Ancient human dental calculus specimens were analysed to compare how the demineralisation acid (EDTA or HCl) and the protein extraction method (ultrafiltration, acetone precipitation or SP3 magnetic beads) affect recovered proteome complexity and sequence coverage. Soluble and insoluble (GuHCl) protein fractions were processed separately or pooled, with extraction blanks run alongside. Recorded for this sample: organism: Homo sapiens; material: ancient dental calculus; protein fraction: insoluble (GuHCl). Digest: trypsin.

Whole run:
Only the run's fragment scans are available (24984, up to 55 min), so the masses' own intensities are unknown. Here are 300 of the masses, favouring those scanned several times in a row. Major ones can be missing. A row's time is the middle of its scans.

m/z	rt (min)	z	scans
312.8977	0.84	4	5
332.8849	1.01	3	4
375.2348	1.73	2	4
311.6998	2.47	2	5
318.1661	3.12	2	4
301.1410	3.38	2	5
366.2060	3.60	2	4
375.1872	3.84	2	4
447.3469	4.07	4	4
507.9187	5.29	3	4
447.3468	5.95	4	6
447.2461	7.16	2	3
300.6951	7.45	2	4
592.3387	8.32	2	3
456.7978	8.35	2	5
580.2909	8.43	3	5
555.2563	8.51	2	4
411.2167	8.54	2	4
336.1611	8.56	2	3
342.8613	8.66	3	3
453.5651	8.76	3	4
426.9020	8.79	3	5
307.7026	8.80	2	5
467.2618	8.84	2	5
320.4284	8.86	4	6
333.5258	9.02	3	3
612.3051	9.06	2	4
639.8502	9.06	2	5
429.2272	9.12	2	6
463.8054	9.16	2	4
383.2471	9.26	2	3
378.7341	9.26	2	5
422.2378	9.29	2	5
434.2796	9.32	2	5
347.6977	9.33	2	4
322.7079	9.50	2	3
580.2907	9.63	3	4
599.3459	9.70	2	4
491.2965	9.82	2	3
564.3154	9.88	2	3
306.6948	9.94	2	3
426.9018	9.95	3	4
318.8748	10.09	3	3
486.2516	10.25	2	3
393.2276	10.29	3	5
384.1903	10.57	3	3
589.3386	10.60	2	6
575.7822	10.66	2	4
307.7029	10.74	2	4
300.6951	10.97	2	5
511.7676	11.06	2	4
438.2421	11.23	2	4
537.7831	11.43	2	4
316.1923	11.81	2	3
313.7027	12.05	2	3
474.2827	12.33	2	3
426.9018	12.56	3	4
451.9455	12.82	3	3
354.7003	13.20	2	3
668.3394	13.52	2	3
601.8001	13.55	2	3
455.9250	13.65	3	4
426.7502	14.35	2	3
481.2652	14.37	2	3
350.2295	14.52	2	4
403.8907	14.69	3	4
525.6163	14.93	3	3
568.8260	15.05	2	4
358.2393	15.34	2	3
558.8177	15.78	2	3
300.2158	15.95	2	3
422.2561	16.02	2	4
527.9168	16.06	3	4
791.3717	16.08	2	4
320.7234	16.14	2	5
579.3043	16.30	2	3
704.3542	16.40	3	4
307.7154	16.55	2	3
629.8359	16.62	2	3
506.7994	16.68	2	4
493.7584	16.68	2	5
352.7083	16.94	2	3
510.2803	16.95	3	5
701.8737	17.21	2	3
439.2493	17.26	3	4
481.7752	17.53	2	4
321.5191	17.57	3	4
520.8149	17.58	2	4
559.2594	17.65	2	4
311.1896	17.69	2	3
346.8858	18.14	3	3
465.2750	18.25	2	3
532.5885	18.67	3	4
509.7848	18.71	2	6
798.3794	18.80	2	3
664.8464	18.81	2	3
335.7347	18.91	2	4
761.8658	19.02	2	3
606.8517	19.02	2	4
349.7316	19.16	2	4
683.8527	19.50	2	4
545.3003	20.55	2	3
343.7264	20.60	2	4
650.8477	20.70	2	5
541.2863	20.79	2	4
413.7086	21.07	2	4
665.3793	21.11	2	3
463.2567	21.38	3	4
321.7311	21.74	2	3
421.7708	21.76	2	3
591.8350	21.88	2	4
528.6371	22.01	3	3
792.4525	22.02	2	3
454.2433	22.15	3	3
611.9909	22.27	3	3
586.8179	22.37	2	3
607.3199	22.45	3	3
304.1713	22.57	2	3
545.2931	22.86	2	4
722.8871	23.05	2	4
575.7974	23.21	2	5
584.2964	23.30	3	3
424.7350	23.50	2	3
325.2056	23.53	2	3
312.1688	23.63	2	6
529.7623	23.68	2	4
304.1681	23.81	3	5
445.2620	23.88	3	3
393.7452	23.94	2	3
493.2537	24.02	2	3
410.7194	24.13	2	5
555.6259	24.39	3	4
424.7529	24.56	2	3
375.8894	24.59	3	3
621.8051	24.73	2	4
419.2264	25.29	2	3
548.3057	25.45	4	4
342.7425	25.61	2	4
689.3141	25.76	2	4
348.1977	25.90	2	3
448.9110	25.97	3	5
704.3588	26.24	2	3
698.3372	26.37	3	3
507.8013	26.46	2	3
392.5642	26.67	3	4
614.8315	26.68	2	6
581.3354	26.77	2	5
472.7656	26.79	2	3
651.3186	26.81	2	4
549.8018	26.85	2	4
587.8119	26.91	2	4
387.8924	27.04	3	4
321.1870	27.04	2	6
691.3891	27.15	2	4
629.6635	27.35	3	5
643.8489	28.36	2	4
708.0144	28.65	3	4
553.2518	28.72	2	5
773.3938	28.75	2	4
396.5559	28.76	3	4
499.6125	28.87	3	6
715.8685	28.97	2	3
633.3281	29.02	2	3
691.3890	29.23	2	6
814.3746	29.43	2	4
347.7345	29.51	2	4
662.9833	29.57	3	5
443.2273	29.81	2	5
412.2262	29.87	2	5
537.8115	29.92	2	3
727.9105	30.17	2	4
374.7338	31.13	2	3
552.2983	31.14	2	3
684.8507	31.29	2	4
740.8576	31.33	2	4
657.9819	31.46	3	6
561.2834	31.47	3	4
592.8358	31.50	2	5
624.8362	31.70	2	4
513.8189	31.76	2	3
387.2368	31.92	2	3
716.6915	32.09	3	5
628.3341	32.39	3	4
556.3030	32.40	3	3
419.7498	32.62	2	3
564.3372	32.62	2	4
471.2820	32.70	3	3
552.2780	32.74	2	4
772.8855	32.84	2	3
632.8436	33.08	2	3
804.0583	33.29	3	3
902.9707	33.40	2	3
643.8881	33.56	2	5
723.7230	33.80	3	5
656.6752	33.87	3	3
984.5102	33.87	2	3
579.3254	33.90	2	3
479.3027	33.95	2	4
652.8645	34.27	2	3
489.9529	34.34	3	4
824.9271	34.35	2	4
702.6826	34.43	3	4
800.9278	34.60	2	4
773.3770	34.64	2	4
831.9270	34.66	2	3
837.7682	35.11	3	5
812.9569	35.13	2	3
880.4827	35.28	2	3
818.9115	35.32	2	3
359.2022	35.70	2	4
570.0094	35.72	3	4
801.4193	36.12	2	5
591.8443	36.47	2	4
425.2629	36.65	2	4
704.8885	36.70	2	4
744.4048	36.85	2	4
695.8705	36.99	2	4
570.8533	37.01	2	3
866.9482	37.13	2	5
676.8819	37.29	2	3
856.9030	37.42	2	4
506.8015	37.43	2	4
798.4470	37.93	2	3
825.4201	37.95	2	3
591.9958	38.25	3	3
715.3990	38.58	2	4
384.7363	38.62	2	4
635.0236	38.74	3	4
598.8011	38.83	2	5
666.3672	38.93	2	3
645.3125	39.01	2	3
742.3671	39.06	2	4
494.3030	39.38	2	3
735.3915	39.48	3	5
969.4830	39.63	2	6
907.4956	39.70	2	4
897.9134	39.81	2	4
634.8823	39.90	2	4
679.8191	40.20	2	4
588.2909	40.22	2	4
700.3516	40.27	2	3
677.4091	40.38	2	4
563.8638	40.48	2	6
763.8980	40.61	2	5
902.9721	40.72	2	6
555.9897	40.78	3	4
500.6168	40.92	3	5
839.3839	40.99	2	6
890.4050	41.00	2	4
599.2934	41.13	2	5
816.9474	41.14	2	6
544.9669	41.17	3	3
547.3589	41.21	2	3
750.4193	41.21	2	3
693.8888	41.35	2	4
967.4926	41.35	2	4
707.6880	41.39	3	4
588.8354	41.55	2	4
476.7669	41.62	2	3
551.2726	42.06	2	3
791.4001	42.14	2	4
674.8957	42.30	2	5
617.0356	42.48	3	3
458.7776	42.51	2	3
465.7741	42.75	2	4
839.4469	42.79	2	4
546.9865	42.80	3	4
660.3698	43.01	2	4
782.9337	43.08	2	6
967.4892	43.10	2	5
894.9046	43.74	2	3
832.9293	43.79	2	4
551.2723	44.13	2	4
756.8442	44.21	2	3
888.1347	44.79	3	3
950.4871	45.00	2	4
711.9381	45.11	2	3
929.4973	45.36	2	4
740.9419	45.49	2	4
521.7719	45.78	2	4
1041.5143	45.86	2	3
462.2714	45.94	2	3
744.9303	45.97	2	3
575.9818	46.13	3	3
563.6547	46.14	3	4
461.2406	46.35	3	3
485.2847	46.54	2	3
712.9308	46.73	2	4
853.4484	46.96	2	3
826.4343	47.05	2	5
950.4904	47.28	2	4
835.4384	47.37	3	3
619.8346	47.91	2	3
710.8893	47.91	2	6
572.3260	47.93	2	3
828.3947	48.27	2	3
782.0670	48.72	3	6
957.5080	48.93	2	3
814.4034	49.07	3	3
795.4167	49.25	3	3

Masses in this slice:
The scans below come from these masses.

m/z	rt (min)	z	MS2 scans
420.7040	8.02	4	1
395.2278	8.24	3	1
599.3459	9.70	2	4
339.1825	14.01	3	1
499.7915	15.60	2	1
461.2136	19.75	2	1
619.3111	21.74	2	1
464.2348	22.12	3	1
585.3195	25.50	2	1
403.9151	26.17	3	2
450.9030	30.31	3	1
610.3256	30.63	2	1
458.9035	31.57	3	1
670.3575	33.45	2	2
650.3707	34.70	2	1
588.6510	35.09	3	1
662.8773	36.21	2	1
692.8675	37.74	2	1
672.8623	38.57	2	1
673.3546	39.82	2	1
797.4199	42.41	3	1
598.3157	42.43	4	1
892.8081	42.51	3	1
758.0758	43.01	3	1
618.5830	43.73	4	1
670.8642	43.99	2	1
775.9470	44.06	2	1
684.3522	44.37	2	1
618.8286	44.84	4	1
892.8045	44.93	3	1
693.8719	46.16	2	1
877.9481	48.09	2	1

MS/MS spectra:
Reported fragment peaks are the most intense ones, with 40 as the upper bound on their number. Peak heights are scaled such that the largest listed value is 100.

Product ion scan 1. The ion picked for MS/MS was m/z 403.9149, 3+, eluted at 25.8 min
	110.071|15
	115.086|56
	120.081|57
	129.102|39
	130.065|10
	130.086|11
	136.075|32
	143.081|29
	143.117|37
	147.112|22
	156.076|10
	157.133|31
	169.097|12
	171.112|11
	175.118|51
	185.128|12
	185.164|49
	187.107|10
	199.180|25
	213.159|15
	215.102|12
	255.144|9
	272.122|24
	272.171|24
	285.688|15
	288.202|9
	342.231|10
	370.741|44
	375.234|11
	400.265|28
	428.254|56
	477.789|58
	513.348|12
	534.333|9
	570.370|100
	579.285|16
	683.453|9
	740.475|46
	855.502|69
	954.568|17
Rank 1: AAIVDGLGIKPR
Estimated probability: 0.99
Annotation:
y1 175.118
y2 272.171
y3 400.265
y4 513.348
y5 570.370
y5²⁺ 285.688
y6 683.453
y6²⁺ 342.231
y7 740.475
y7²⁺ 370.741
y8 855.502
y8²⁺ 428.254
y9 954.568
y9²⁺ 477.789
y10²⁺ 534.333
b2 143.081
y2-NH3 255.144
a2 115.086
internal GL-CO 143.117
internal AI-CO 157.133
internal GL 171.112
internal AI 185.128
internal IV-CO 185.164
internal VD-CO 187.107
internal IV 213.159
internal VD 215.102
internal VDG 272.122

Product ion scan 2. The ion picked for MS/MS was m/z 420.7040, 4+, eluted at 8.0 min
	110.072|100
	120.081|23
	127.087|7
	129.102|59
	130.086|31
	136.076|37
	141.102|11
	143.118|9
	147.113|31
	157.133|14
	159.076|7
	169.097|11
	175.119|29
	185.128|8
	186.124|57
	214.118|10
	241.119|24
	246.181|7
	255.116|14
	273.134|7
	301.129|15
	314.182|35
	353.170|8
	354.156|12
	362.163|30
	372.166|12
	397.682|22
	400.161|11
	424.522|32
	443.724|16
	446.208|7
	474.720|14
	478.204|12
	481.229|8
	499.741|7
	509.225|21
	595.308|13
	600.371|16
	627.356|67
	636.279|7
Rank 1: HYAHVDAPGHADYVK
Estimated probability: 0.99
Annotation:
y1 147.113
y2 246.181
y5 595.308
y8²⁺ 443.724
b2 301.129
b3 372.166
b4 509.225
b4²⁺ 255.116
b6²⁺ 362.163
b7²⁺ 397.682
b8²⁺ 446.208
b9²⁺ 474.720
b12²⁺ 636.279
b12³⁺ 424.522
y1-H2O 129.102
y1-NH3 130.086
b3-H2O 354.156
a2 273.134
a4 481.229
internal AP-CO 141.102
internal AP 169.097
internal PGHAD 478.204
immonium H 110.072
immonium Y 136.076

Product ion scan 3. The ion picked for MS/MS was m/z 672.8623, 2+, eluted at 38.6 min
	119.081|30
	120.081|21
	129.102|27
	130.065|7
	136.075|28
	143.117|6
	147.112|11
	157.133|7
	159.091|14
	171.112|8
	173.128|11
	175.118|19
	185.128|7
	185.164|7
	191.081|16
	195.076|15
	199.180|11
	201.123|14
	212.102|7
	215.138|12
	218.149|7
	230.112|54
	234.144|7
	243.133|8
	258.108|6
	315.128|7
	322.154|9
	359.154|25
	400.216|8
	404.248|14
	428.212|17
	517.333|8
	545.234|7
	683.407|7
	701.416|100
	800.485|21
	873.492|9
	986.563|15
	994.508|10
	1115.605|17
Rank 1: TQEWVPSIGLSK
Estimated probability: 0.99
Annotation:
y1 147.112
y2 234.144
y4 404.248
y5 517.333
y7 701.416
y8 800.485
y9 986.563
y10 1115.605
b2 230.112
b3 359.154
b4 545.234
y1-H2O 129.102
y7-H2O 683.407
b2-H2O 212.102
internal IG-CO 143.117
internal IG 171.112
internal SI-CO 173.128
internal SI 201.123
internal QE 258.108
immonium W 159.091

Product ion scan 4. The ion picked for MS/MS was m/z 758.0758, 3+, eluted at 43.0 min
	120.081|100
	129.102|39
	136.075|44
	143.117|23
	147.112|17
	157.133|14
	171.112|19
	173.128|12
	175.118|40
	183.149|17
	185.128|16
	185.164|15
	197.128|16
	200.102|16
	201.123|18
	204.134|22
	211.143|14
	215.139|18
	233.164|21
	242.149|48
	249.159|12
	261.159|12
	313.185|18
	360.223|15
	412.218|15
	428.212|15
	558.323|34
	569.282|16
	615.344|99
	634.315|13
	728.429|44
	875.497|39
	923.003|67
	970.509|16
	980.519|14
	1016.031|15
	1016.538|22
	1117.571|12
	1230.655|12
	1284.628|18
Rank 1: AGIADPNRPTGSFLFLGPTGVGK
Estimated probability: 0.99
Annotation:
y1 147.112
y2 204.134
y4 360.223
y6 558.323
y7 615.344
y8 728.429
y9 875.497
y18²⁺ 923.003
y19²⁺ 980.519
y20²⁺ 1016.031
b3 242.149
b4 313.185
b5 428.212
b12²⁺ 569.282
b13 1284.628
y1-H2O 129.102
internal GI-CO 143.117
internal IA-CO 157.133
internal GI 171.112
internal IA 185.128
internal FL-CO 233.164
internal FL 261.159
internal PTGVG 412.218
immonium F 120.081
y20²⁺ M+1 1016.538

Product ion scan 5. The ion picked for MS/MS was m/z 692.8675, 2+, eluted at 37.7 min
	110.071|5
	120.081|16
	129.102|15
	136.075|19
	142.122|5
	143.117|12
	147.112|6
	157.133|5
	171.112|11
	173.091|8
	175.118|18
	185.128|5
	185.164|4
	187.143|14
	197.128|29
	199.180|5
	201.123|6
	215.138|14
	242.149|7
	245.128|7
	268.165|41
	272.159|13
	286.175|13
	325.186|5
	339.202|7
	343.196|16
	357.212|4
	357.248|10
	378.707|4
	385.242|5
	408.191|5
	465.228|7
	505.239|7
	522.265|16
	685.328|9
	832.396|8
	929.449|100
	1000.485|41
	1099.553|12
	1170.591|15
Rank 1: ITAVAPFYPYSR
Estimated probability: 0.99
Annotation:
y1 175.118
y4 522.265
y5 685.328
y6 832.396
y7 929.449
y7²⁺ 465.228
y8 1000.485
y9 1099.553
y10 1170.591
b2 215.138
b3 286.175
b4 385.242
y3-NH3 408.191
y4-NH3 505.239
b2-H2O 197.128
b3-H2O 268.165
a2 187.143
a4 357.248
internal AV-CO 143.117
internal AV 171.112
internal TA 173.091
internal AVA 242.149
internal PF 245.128
internal TAV 272.159
internal AVAP 339.202
internal TAVA 343.196
immonium F 120.081
immonium Y 136.075

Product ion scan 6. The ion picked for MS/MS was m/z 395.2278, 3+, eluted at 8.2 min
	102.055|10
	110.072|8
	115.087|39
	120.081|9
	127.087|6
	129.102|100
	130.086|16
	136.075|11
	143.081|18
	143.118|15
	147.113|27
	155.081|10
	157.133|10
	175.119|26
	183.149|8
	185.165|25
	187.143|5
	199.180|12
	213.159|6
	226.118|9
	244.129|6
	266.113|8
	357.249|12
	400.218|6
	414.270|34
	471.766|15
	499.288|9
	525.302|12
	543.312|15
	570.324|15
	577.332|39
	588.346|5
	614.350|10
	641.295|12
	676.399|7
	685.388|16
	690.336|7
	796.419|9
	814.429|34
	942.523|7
Rank 1: AAVKEAAEGPLK
Estimated probability: 0.99
Annotation:
y1 147.113
y3 357.249
y4 414.270
y5 543.312
y6 614.350
y7 685.388
y8 814.429
y9 942.523
y9²⁺ 471.766
b2 143.081
b5 499.288
b6 570.324
y1-H2O 129.102
y1-NH3 130.086
y5-H2O 525.302
y8-H2O 796.419
a2 115.087
internal GP-CO 127.087
internal GP 155.081
internal KEAA 400.218
immonium E 102.055

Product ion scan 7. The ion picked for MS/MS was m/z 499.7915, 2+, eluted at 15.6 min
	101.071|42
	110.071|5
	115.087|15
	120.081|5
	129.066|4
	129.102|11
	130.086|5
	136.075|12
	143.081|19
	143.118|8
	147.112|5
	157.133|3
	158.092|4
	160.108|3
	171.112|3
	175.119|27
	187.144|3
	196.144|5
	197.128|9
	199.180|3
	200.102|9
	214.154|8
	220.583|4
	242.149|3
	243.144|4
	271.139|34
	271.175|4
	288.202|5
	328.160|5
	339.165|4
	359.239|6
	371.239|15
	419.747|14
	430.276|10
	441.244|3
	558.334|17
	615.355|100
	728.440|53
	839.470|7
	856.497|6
Rank 1: AAQIGGAAAIR
Estimated probability: 0.99
Annotation:
y1 175.119
y2 288.202
y3 359.239
y4 430.276
y6 558.334
y7 615.355
y8 728.440
y9 856.497
b2 143.081
b3 271.139
b5 441.244
y1-NH3 158.092
y2-NH3 271.175
y9-NH3 839.470
a2 115.087
a3 243.144
internal GA 129.066
internal IG-CO 143.118
internal IG 171.112
internal AQ 200.102
internal QI-CO 214.154
internal QI 242.149
immonium Q 101.071

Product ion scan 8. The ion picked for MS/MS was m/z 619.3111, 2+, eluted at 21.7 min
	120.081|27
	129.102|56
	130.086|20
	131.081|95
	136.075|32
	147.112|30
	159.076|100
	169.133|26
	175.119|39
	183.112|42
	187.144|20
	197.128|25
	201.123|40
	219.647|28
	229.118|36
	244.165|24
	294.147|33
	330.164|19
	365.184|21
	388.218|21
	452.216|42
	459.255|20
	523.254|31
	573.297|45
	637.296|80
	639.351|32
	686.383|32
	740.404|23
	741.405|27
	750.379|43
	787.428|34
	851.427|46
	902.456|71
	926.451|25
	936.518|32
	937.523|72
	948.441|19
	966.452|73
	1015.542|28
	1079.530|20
Rank 1: SALDTLNASAM(+15.99)K
Estimated probability: 0.99
Annotation:
y1 147.112
y2 294.147
y3 365.184
y4 452.216
y5 523.254
y6 637.296
y7 750.379
y8 851.427
y9 966.452
y10 1079.530
b2 159.076
y1-H2O 129.102
y1-NH3 130.086
y4-CH4SO 388.218
y5-CH4SO 459.255
y6-CH4SO 573.297
y7-CH4SO 686.383
y8-CH4SO 787.428
y9-CH4SO 902.456
y9-H2O 948.441
y10-CH4SO 1015.542
b10-H2O 926.451
a2 131.081
a3 244.165
internal LD-CO 201.123
internal LD 229.118
internal LDT 330.164

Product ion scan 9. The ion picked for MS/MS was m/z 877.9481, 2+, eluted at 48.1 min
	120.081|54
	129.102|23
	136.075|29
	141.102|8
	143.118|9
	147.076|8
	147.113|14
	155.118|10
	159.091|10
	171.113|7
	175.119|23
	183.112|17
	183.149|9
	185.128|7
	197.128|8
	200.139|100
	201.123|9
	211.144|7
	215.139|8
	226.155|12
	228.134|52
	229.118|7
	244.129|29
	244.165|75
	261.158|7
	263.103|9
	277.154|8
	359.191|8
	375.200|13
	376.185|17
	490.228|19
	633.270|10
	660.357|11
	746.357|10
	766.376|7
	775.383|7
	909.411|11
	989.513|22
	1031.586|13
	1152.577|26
Rank 1: NIFDLYLTDSTIDPK
Estimated probability: 0.99
Annotation:
y1 147.113
y2 244.165
y3 359.191
y6 660.357
y7 775.383
y9 989.513
y10 1152.577
b2 228.134
b3 375.200
b4 490.228
b6 766.376
y1-H2O 129.102
y2-H2O 226.155
a2 200.139
internal LT-H2O 197.128
internal DL-CO 201.123
internal LT 215.139
internal DL 229.118
internal IF 261.158
internal FD 263.103
internal LY 277.154
internal IFD 376.185
immonium F 120.081
immonium Y 136.075

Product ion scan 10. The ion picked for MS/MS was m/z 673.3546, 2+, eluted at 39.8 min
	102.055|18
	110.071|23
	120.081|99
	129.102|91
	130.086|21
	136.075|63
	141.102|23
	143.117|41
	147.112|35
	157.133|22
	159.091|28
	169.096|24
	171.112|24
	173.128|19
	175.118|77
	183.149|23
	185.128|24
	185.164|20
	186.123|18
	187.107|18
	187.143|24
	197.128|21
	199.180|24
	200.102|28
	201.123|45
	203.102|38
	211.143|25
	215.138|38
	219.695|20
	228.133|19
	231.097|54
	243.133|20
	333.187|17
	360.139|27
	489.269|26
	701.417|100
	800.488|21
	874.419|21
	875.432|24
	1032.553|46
Compared with scan 3, the neutral mass is about 0.98 Da heavier. Shared peaks include scan 3's y1, y7 and y8. Moved by the same mass: scan 3's b2 to 231.097, b3 to 360.139.
Rank 1: TQ(+0.98)EWVPSIGLSK
Estimated probability: 0.85
Annotation:
y1 147.112
y7 701.417
y8 800.488
b2 231.097
b3 360.139
y1-H2O 129.102
y1-NH3 130.086
a2 203.102
immonium E 102.055
immonium W 159.091

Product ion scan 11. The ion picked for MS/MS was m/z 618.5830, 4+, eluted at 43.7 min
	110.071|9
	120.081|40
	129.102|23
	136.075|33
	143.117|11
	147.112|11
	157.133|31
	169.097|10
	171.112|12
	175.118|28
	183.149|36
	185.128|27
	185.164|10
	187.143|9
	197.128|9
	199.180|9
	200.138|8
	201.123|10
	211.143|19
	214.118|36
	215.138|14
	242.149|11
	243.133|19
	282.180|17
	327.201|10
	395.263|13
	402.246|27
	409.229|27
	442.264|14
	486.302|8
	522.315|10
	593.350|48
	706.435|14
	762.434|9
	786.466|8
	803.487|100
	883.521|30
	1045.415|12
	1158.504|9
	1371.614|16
Rank 1: VNIIGEHTDYN(+0.98)GGLALPIALPHR
Estimated probability: 0.90
Annotation:
y1 175.118
y3 409.229
y4 522.315
y5 593.350
y6 706.435
y7 803.487
y7²⁺ 402.246
b2 214.118
b3 327.201
b13 1371.614
y7-NH3 786.466
internal IG-CO 143.117
internal LA-CO 157.133
internal IG 171.112
internal LP-CO 183.149
internal LA 185.128
internal LP 211.143
internal GLA 242.149
internal ALP 282.180
internal LALP 395.263
immonium H 110.071
immonium Y 136.075

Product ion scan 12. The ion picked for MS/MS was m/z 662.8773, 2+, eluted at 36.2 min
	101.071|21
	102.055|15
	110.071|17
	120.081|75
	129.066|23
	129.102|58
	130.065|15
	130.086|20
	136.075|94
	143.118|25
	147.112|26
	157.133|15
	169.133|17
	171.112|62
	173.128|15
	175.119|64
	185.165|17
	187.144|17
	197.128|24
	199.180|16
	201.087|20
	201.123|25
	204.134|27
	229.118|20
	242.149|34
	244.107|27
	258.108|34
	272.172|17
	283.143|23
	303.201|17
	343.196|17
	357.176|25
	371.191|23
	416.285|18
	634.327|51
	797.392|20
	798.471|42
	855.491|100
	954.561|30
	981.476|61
Rank 1: IGAEVGPGDILVGK
Estimated probability: 0.99
Annotation:
y1 147.112
y2 204.134
y3 303.201
y4 416.285
y8 798.471
y9 855.491
y10 954.561
b2 171.112
b3 242.149
b4 371.191
y1-H2O 129.102
y1-NH3 130.086
a2 143.118
a4 343.196
internal GAE 258.108
internal GAEV 357.176
immonium E 102.055

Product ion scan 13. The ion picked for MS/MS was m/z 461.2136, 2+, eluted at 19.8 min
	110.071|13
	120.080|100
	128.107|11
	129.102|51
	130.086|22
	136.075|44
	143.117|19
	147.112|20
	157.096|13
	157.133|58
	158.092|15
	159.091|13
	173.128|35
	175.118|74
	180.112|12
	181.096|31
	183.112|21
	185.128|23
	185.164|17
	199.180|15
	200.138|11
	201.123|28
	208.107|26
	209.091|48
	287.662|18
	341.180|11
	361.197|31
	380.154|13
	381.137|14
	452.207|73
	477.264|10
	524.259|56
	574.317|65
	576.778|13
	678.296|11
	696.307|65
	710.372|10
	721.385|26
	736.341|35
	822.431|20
Rank 1: QPGDYWR
Estimated probability: 0.95
Annotation:
y1 175.118
y2 361.197
y3 524.259
y5 696.307
y1-NH3 158.092
y5-H2O 678.296
b2-H2O 208.107
b2-NH3 209.091
b4-H2O 380.154
b4-NH3 381.137
parent-H2O²⁺ 452.207
immonium Y 136.075
immonium W 159.091

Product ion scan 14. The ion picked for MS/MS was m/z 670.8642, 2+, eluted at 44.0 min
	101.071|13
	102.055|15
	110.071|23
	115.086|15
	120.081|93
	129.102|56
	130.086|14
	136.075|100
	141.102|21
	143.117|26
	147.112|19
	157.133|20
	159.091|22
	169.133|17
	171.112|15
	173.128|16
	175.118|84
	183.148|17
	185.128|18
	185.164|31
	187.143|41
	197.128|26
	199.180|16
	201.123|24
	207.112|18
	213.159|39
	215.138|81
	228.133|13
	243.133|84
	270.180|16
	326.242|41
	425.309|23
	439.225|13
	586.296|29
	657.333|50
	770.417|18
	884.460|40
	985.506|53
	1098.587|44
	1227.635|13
Rank 1: IELTNLAFYTR
Estimated probability: 0.99
Annotation:
y1 175.118
y3 439.225
y4 586.296
y5 657.333
y6 770.417
y7 884.460
y8 985.506
y9 1098.587
y10 1227.635
b2 243.133
a2 215.138
internal LA-CO 157.133
internal LA 185.128
internal NL 228.133
immonium E 102.055
immonium F 120.081
immonium Y 136.075

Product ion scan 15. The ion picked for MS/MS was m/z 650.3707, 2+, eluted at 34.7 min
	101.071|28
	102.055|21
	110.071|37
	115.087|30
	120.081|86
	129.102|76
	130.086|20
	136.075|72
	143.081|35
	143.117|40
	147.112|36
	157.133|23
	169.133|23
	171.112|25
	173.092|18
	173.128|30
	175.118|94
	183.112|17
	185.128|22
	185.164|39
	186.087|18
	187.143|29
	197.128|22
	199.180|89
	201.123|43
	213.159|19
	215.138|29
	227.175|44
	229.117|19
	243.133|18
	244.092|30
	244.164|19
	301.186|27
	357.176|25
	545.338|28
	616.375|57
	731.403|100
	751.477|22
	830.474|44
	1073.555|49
Rank 1: ILN(+0.98)QVN(+0.98)AGVLTR
Estimated probability: 0.70
Other possibilities: ILNQ(+0.98)VN(+0.98)AGVLTR (0.30)
Too few site-determining ions to place the modification firmly.
Annotation for the first candidate:
y1 175.118
y5 545.338
y6 616.375
y7 731.403
y8 830.474
y10 1073.555
b2 227.175
a2 199.180
internal N(+0.98)AG 244.092
internal LN(+0.98)Q 357.176
immonium Q 101.071

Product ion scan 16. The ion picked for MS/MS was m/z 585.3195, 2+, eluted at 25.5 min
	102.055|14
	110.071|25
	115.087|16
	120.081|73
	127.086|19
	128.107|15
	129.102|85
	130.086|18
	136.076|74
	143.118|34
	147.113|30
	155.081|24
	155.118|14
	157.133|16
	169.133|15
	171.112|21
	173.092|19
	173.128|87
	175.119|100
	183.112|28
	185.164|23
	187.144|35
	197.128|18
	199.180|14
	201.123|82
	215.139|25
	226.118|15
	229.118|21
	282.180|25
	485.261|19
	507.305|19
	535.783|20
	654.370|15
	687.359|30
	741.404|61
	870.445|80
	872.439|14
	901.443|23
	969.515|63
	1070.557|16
Rank 1: VTVESFGFKR
Estimated probability: 0.98
Annotation:
y1 175.119
y4 507.305
y5 654.370
y6 741.404
y7 870.445
y8 969.515
y8²⁺ 485.261
y9 1070.557
y9²⁺ 535.783
b2 201.123
b2-H2O 183.112
b3-H2O 282.180
a2 173.128
internal VE 229.118
immonium E 102.055
immonium F 120.081

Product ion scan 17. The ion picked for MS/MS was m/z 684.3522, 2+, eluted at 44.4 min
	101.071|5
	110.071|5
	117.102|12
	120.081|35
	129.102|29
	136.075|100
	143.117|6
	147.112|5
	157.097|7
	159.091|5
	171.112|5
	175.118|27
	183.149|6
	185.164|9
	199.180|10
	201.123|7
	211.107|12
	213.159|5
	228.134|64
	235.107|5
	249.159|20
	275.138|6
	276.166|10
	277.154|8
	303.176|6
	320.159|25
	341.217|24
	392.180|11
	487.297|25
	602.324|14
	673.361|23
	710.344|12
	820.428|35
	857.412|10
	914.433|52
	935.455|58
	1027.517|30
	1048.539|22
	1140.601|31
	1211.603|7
Rank 1: GVYLDFADAIQR
Estimated probability: 0.99
Annotation:
y1 175.118
y2 303.176
y4 487.297
y5 602.324
y6 673.361
y7 820.428
y8 935.455
y9 1048.539
y10 1211.603
b2 157.097
b3 320.159
a2 129.102
internal YL-CO 249.159
internal YL 277.154
internal YLD 392.180
immonium Q 101.071
immonium F 120.081
immonium Y 136.075

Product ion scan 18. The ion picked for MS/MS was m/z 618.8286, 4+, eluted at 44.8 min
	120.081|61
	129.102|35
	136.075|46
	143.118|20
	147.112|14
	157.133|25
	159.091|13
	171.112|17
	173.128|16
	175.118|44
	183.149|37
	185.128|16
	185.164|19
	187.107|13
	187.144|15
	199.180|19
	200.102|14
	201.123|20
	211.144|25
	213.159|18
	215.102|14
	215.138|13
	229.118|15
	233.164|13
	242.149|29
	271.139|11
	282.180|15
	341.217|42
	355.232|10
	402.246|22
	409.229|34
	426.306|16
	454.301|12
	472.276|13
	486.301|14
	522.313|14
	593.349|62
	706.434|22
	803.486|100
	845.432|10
Against scan 11, this peptide measures about 0.98 Da heavier. Shared peaks include that scan's y1, y3, y4, y5, y6, y7 and y7²⁺. Moved by the same mass: scan 11's b2 to 215.102.
Rank 1: VN(+0.98)IIGEHTDYN(+0.98)GGLALPIALPHR
Estimated probability: 0.85
Annotation:
y1 175.118
y3 409.229
y4 522.313
y5 593.349
y6 706.434
y7 803.486
y7²⁺ 402.246
b2 215.102
a2 187.107
internal GLA 242.149
internal ALP 282.180
internal GLAL 355.232
immonium Y 136.075

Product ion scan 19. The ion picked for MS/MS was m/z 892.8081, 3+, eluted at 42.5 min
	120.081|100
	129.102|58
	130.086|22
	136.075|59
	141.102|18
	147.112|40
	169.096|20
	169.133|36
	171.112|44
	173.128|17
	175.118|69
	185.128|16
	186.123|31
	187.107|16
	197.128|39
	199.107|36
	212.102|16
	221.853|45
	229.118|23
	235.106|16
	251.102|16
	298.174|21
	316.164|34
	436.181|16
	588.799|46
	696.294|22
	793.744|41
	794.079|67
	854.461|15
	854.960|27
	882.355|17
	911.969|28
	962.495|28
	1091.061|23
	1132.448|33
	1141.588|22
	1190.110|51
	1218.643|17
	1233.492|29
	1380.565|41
Rank 1: VPTPTGSLTDLTFQAEK(+14.02)EVSVESVK
Estimated probability: 0.20
Other possibilities: VPTPTGSLTDLTFQAEKEVSVE(+14.02)SVK (0.05); VPTPTGSLTDLTFQAE(+14.02)KEVSVESVK (0.05); VPTPTGSLTDLTFQAEKE(+14.02)VSVESVK (0.05)
Too few site-determining ions to place the modification firmly.
Annotation for the first candidate:
y1 147.112
y11 1218.643
y16²⁺ 911.969
y17²⁺ 962.495
y20²⁺ 1091.061
y21²⁺ 1141.588
y22²⁺ 1190.110
y22³⁺ 793.744
b2 197.128
b3 298.174
b9 854.461
y1-H2O 129.102
y1-NH3 130.086
y6-NH3²⁺ 316.164
a2 169.133
immonium F 120.081
y22³⁺ M+1 794.079

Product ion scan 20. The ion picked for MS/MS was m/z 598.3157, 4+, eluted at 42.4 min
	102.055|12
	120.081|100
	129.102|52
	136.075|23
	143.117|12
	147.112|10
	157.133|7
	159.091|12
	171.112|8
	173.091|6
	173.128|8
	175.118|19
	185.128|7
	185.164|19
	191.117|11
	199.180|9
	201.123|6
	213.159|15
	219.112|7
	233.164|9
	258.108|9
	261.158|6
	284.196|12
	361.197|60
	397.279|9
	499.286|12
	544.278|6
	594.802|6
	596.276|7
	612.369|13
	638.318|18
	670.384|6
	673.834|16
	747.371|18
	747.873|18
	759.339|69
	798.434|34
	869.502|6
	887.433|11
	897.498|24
Rank 1: KGE(+14.02)LGIEGVFASTSLKPGEDWR
Estimated probability: 0.45
Other possibilities: K(+14.02)GELGIEGVFASTSLKPGEDWR (0.40)
Too few site-determining ions to place the modification firmly.
Annotation for the first candidate:
y1 175.118
y2 361.197
y6 759.339
y7 887.433
y9²⁺ 544.278
y10²⁺ 594.802
y11²⁺ 638.318
y12²⁺ 673.834
y13²⁺ 747.371
b5 499.286
b6 612.369
b8 798.434
b9 897.498
a9 869.502
internal LG-CO 143.117
internal LG 171.112
internal SL-CO 173.128
internal FA-CO 191.117
internal SL 201.123
internal FA 219.112
internal LGI 284.196
immonium E 102.055
immonium F 120.081
immonium W 159.091
y13²⁺ M+1 747.873

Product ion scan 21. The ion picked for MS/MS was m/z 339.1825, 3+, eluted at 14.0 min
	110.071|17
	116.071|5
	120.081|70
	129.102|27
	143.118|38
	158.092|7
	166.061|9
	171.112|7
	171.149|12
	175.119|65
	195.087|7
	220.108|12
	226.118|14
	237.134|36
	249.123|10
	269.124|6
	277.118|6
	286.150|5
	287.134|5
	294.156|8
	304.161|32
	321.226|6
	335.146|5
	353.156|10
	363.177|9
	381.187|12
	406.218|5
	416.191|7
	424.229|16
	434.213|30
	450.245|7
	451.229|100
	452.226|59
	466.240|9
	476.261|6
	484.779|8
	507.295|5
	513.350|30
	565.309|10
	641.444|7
Rank 1: VHGSAIFER
Estimated probability: 0.99
Annotation:
y1 175.119
y2 304.161
y3 451.229
y3²⁺ 226.118
b2 237.134
b3 294.156
b4 381.187
b5 452.226
b6 565.309
y1-NH3 158.092
y2-H2O 286.150
y2-NH3 287.134
b4-H2O 363.177
b5-H2O 434.213
a5 424.229
internal HG 195.087
internal FE-CO 249.123
internal FE 277.118
internal HGSA 353.156
immonium H 110.071
immonium F 120.081

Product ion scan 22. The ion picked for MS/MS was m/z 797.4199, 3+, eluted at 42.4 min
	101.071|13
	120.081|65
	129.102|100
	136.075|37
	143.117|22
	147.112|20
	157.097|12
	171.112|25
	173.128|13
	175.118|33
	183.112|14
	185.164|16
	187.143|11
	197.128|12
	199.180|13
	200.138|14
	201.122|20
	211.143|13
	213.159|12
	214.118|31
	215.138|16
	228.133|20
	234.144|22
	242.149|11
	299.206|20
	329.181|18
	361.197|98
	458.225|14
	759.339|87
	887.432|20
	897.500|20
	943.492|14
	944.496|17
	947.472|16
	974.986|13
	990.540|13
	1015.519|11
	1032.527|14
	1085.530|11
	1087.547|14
Rank 1: K(+14.02)GELGIEGVFASTSLKPGEDWR
Estimated probability: 0.25
Other possibilities: KGE(+14.02)LGIEGVFASTSLKPGEDWR (0.15)
Too few site-determining ions to place the modification firmly.
Annotation for the first candidate:
y1 175.118
y2 361.197
y6 759.339
y7 887.432
y9 1087.547
y18²⁺ 974.986
b2 200.138
b3 329.181
b9 897.500
b20²⁺ 1015.519
b2-NH3 183.112
internal GV-CO 129.102
internal LG-CO 143.117
internal GV 157.097
internal LG 171.112
internal SL-CO 173.128
internal SL 201.122
immonium F 120.081

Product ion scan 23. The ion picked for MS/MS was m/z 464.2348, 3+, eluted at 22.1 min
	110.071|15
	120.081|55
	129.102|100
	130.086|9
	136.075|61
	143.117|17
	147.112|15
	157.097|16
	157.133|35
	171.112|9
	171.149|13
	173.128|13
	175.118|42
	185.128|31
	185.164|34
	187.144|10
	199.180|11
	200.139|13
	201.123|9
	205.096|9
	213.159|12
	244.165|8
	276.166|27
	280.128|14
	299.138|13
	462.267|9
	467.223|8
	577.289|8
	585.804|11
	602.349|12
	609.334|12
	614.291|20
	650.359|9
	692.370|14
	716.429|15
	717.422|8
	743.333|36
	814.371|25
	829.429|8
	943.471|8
Rank 1: GVNLNHM(+15.99)FSVTR
Estimated probability: 0.60
Other possibilities: GVNLNHMYSVTR (0.10)
The evidence is split between these peptides.
Annotation for the first candidate:
y1 175.118
y2 276.166
y4 462.267
y5 609.334
b2 157.097
y6-CH4SO 692.370
y7-CH4SO 829.429
y8-CH4SO 943.471
a2 129.102
immonium H 110.071
immonium F 120.081

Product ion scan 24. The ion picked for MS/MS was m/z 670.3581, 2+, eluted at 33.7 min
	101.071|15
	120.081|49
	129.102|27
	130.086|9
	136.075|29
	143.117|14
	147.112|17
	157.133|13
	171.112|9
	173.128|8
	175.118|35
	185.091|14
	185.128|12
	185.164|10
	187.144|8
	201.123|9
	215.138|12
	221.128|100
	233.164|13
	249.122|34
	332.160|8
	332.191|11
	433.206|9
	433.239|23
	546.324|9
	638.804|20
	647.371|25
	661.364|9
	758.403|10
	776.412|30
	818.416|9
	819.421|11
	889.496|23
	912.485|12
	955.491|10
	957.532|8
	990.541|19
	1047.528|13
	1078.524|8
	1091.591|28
Rank 1: TFTTLETITNAK
Estimated probability: 0.99
Annotation:
y1 147.112
y3 332.191
y4 433.239
y5 546.324
y6 647.371
y7 776.412
y8 889.496
y9 990.541
y10 1091.591
b2 249.122
y1-H2O 129.102
y1-NH3 130.086
y2-NH3 201.123
y7-H2O 758.403
b3-H2O 332.160
b4-H2O 433.206
a2 221.128
internal TL-CO 187.144
internal TL 215.138
immonium F 120.081

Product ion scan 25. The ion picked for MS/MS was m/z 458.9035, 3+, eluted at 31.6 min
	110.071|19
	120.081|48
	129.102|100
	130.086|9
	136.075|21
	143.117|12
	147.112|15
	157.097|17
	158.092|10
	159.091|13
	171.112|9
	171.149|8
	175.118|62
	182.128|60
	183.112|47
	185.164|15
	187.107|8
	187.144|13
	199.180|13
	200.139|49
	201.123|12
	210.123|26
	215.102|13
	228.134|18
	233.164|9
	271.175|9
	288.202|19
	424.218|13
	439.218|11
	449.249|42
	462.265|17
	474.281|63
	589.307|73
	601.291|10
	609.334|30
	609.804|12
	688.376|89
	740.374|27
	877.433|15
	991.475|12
Rank 1: GVNLNHMFSVTR
Estimated probability: 0.99
Annotation:
y1 175.118
y4 462.265
y5 609.334
y6 740.374
y7 877.433
y7²⁺ 439.218
y8 991.475
y10²⁺ 609.804
b2 157.097
y1-NH3 158.092
y10-NH3²⁺ 601.291
a2 129.102
immonium H 110.071
immonium F 120.081

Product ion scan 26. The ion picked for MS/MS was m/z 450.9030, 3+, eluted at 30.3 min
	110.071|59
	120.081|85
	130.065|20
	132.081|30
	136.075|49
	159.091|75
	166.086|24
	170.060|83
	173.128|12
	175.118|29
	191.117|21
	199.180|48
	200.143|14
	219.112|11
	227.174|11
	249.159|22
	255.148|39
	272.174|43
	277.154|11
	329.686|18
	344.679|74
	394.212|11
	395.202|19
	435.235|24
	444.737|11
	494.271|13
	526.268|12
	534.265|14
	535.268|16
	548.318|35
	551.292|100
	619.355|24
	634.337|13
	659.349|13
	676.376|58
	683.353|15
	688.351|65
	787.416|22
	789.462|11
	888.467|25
Rank 1: WLYTVHGVGYR
Estimated probability: 0.99
Annotation:
y1 175.118
y3 395.202
y4 494.271
y5 551.292
y6 688.351
y6²⁺ 344.679
y7 787.416
y7²⁺ 394.212
y8 888.467
y8²⁺ 444.737
y9²⁺ 526.268
y5-NH3 534.265
a2 272.174
a3 435.235
internal LY-CO 249.159
internal LY 277.154
immonium H 110.071
immonium Y 136.075
immonium W 159.091

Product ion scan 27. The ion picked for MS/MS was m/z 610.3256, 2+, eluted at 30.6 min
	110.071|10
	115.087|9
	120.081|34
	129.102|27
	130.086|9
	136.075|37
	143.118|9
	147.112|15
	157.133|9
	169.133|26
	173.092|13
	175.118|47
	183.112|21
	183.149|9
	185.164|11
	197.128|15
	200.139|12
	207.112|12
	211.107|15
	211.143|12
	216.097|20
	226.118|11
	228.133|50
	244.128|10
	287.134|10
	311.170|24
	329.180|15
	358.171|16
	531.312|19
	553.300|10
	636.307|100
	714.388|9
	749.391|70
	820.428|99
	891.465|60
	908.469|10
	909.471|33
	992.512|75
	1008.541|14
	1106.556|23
Rank 1: INTAALGQFER
Estimated probability: 0.99
Annotation:
y1 175.118
y5 636.307
y6 749.391
y7 820.428
y8 891.465
y9 992.512
y10 1106.556
b2 228.133
b3 329.180
y2-NH3 287.134
b2-NH3 211.107
b3-H2O 311.170
a2 200.139
internal TA 173.092
internal NT 216.097
internal TAA-H2O 226.118
internal TAA 244.128
internal NTAA 358.171
immonium F 120.081

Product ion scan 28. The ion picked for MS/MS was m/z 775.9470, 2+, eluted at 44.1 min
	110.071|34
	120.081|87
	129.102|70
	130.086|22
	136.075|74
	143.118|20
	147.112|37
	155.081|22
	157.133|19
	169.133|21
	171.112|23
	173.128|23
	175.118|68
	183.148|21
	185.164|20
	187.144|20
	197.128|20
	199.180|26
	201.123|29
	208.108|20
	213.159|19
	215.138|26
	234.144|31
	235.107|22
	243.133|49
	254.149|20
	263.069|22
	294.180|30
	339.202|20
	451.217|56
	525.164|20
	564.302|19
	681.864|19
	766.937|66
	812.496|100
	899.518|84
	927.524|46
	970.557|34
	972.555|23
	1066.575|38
Rank 1: QPIELAPALGVIDSK
Estimated probability: 0.90
Annotation:
y1 147.112
y2 234.144
y9 899.518
y10 970.557
b3 339.202
y1-H2O 129.102
y1-NH3 130.086
b2-H2O 208.108
b4-NH3 451.217
b5-NH3 564.302
b10-H2O 972.555
parent-H2O²⁺ 766.937

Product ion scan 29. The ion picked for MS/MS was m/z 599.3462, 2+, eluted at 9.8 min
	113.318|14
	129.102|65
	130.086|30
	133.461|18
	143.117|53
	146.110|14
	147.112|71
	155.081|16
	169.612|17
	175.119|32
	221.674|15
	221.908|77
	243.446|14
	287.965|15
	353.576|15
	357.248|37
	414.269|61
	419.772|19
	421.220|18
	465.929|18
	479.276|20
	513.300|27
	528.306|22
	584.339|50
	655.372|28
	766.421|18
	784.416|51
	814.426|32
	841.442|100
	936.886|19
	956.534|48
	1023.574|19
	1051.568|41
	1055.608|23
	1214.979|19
Relative to scan 6, this peptide measures about 14.02 Da heavier. Shared peaks include that scan's y1, y3, y4 and y8. Moved by the same mass: that scan's b5 to 513.300, b6 to 584.339, y9 to 956.534.
Rank 1: AAVK(+14.02)EAAEGPLK
Estimated probability: 0.90
Annotation:
y1 147.112
y3 357.248
y4 414.269
y8 814.426
y9 956.534
y10 1055.608
y10²⁺ 528.306
b5 513.300
b6 584.339
b7 655.372
b8 784.416
b9 841.442
b9²⁺ 421.220
b11 1051.568
y1-H2O 129.102
y1-NH3 130.086
a11 1023.574
internal GP 155.081

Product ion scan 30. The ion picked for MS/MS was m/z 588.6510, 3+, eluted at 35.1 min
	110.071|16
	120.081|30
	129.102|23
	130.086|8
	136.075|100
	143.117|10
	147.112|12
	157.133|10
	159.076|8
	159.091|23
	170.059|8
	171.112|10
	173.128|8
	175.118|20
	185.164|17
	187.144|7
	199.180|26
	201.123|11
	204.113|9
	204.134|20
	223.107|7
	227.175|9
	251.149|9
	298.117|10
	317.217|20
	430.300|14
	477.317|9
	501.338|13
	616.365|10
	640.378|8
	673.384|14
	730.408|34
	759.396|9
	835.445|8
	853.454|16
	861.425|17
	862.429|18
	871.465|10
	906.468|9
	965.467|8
Rank 1: LIIHYGSSYGGN(+0.98)ALLGK
Estimated probability: 0.99
Annotation:
y1 147.112
y2 204.134
y3 317.217
y4 430.300
y5 501.338
y6 616.365
y7 673.384
y8 730.408
b2 227.175
b4 477.317
b5 640.378
b8 871.465
y1-H2O 129.102
y1-NH3 130.086
b8-H2O 853.454
a2 199.180
internal LG-CO 143.117
internal LG 171.112
internal IH 251.149
immonium H 110.071
immonium Y 136.075

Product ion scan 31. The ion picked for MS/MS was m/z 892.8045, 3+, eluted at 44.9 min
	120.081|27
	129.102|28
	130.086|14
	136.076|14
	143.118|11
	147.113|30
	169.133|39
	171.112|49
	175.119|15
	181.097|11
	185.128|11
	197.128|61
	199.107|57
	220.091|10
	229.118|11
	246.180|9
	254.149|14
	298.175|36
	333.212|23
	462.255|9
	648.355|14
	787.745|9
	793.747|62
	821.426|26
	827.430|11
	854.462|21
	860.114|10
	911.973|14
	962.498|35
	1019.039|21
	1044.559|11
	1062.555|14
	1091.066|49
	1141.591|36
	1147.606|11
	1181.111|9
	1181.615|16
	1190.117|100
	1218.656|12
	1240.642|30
Rank 1: VPTPTGSLTDLTFQAEK(+14.02)EVSVESVK
Estimated probability: 0.50
Other possibilities: VPTPTGSLTDLTFQAE(+14.02)KEVSVESVK (0.20); VPTPTGSLTDLTFQAEKE(+14.02)VSVESVK (0.20)
Too few site-determining ions to place the modification firmly.
Annotation for the first candidate:
y1 147.113
y2 246.180
y3 333.212
y4 462.255
y6 648.355
y11 1218.656
y16²⁺ 911.973
y17²⁺ 962.498
y18²⁺ 1019.039
y19²⁺ 1062.555
y20²⁺ 1091.066
y21²⁺ 1141.591
y22²⁺ 1190.117
y22³⁺ 793.747
y23²⁺ 1240.642
y23³⁺ 827.430
b2 197.128
b3 298.175
b9 854.462
y1-H2O 129.102
y1-NH3 130.086
y22-H2O²⁺ 1181.111
a2 169.133
internal PT-CO 171.112
internal PT-H2O 181.097
internal PT 199.107
internal DL 229.118
immonium F 120.081
y22-H2O²⁺ M+1 1181.615

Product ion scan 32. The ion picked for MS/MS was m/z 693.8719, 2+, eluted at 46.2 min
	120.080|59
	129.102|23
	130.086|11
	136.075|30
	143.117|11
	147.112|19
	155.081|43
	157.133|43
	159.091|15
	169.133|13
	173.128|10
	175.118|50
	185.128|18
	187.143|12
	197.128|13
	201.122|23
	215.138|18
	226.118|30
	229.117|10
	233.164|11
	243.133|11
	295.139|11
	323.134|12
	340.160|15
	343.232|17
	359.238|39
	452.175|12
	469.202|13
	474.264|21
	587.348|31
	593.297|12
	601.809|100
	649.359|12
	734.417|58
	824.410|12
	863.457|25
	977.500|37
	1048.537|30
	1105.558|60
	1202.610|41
Rank 1: ALPGANEFLDALR
Estimated probability: 0.99
Annotation:
y1 175.118
y3 359.238
y4 474.264
y5 587.348
y6 734.417
y7 863.457
y8 977.500
y9 1048.537
y10 1105.558
y11 1202.610
y11²⁺ 601.809
b2 185.128
y11-NH3²⁺ 593.297
a2 157.133
internal PG 155.081
internal LD-CO 201.122
internal PGA 226.118
internal LD 229.117
internal PGAN 340.160
internal PGANE 469.202
immonium F 120.080

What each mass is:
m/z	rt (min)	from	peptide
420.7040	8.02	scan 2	HYAHVDAPGHADYVK
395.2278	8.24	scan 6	AAVKEAAEGPLK
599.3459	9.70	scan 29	AAVK(+14.02)EAAEGPLK
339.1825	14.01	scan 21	VHGSAIFER
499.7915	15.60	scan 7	AAQIGGAAAIR
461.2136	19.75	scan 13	QPGDYWR
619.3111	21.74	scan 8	SALDTLNASAM(+15.99)K
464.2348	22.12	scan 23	GVNLNHM(+15.99)FSVTR (uncertain)
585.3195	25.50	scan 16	VTVESFGFKR
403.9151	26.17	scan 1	AAIVDGLGIKPR
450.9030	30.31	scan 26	WLYTVHGVGYR
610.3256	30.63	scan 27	INTAALGQFER
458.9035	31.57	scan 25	GVNLNHMFSVTR
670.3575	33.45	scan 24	TFTTLETITNAK
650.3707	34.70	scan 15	ILN(+0.98)QVN(+0.98)AGVLTR (site uncertain)
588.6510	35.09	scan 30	LIIHYGSSYGGN(+0.98)ALLGK
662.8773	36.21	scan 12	IGAEVGPGDILVGK
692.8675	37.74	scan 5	ITAVAPFYPYSR
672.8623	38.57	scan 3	TQEWVPSIGLSK
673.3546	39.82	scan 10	TQ(+0.98)EWVPSIGLSK
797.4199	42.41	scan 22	K(+14.02)GELGIEGVFASTSLKPGEDWR (only a guess)
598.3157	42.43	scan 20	KGE(+14.02)LGIEGVFASTSLKPGEDWR (only a guess)
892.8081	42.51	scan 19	VPTPTGSLTDLTFQAEK(+14.02)EVSVESVK (only a guess)
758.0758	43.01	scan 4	AGIADPNRPTGSFLFLGPTGVGK
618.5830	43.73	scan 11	VNIIGEHTDYN(+0.98)GGLALPIALPHR
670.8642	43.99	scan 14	IELTNLAFYTR
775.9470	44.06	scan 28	QPIELAPALGVIDSK
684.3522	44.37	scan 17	GVYLDFADAIQR
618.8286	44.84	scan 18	VN(+0.98)IIGEHTDYN(+0.98)GGLALPIALPHR
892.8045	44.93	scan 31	VPTPTGSLTDLTFQAEK(+14.02)EVSVESVK (site uncertain)
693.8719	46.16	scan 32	ALPGANEFLDALR
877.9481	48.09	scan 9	NIFDLYLTDSTIDPK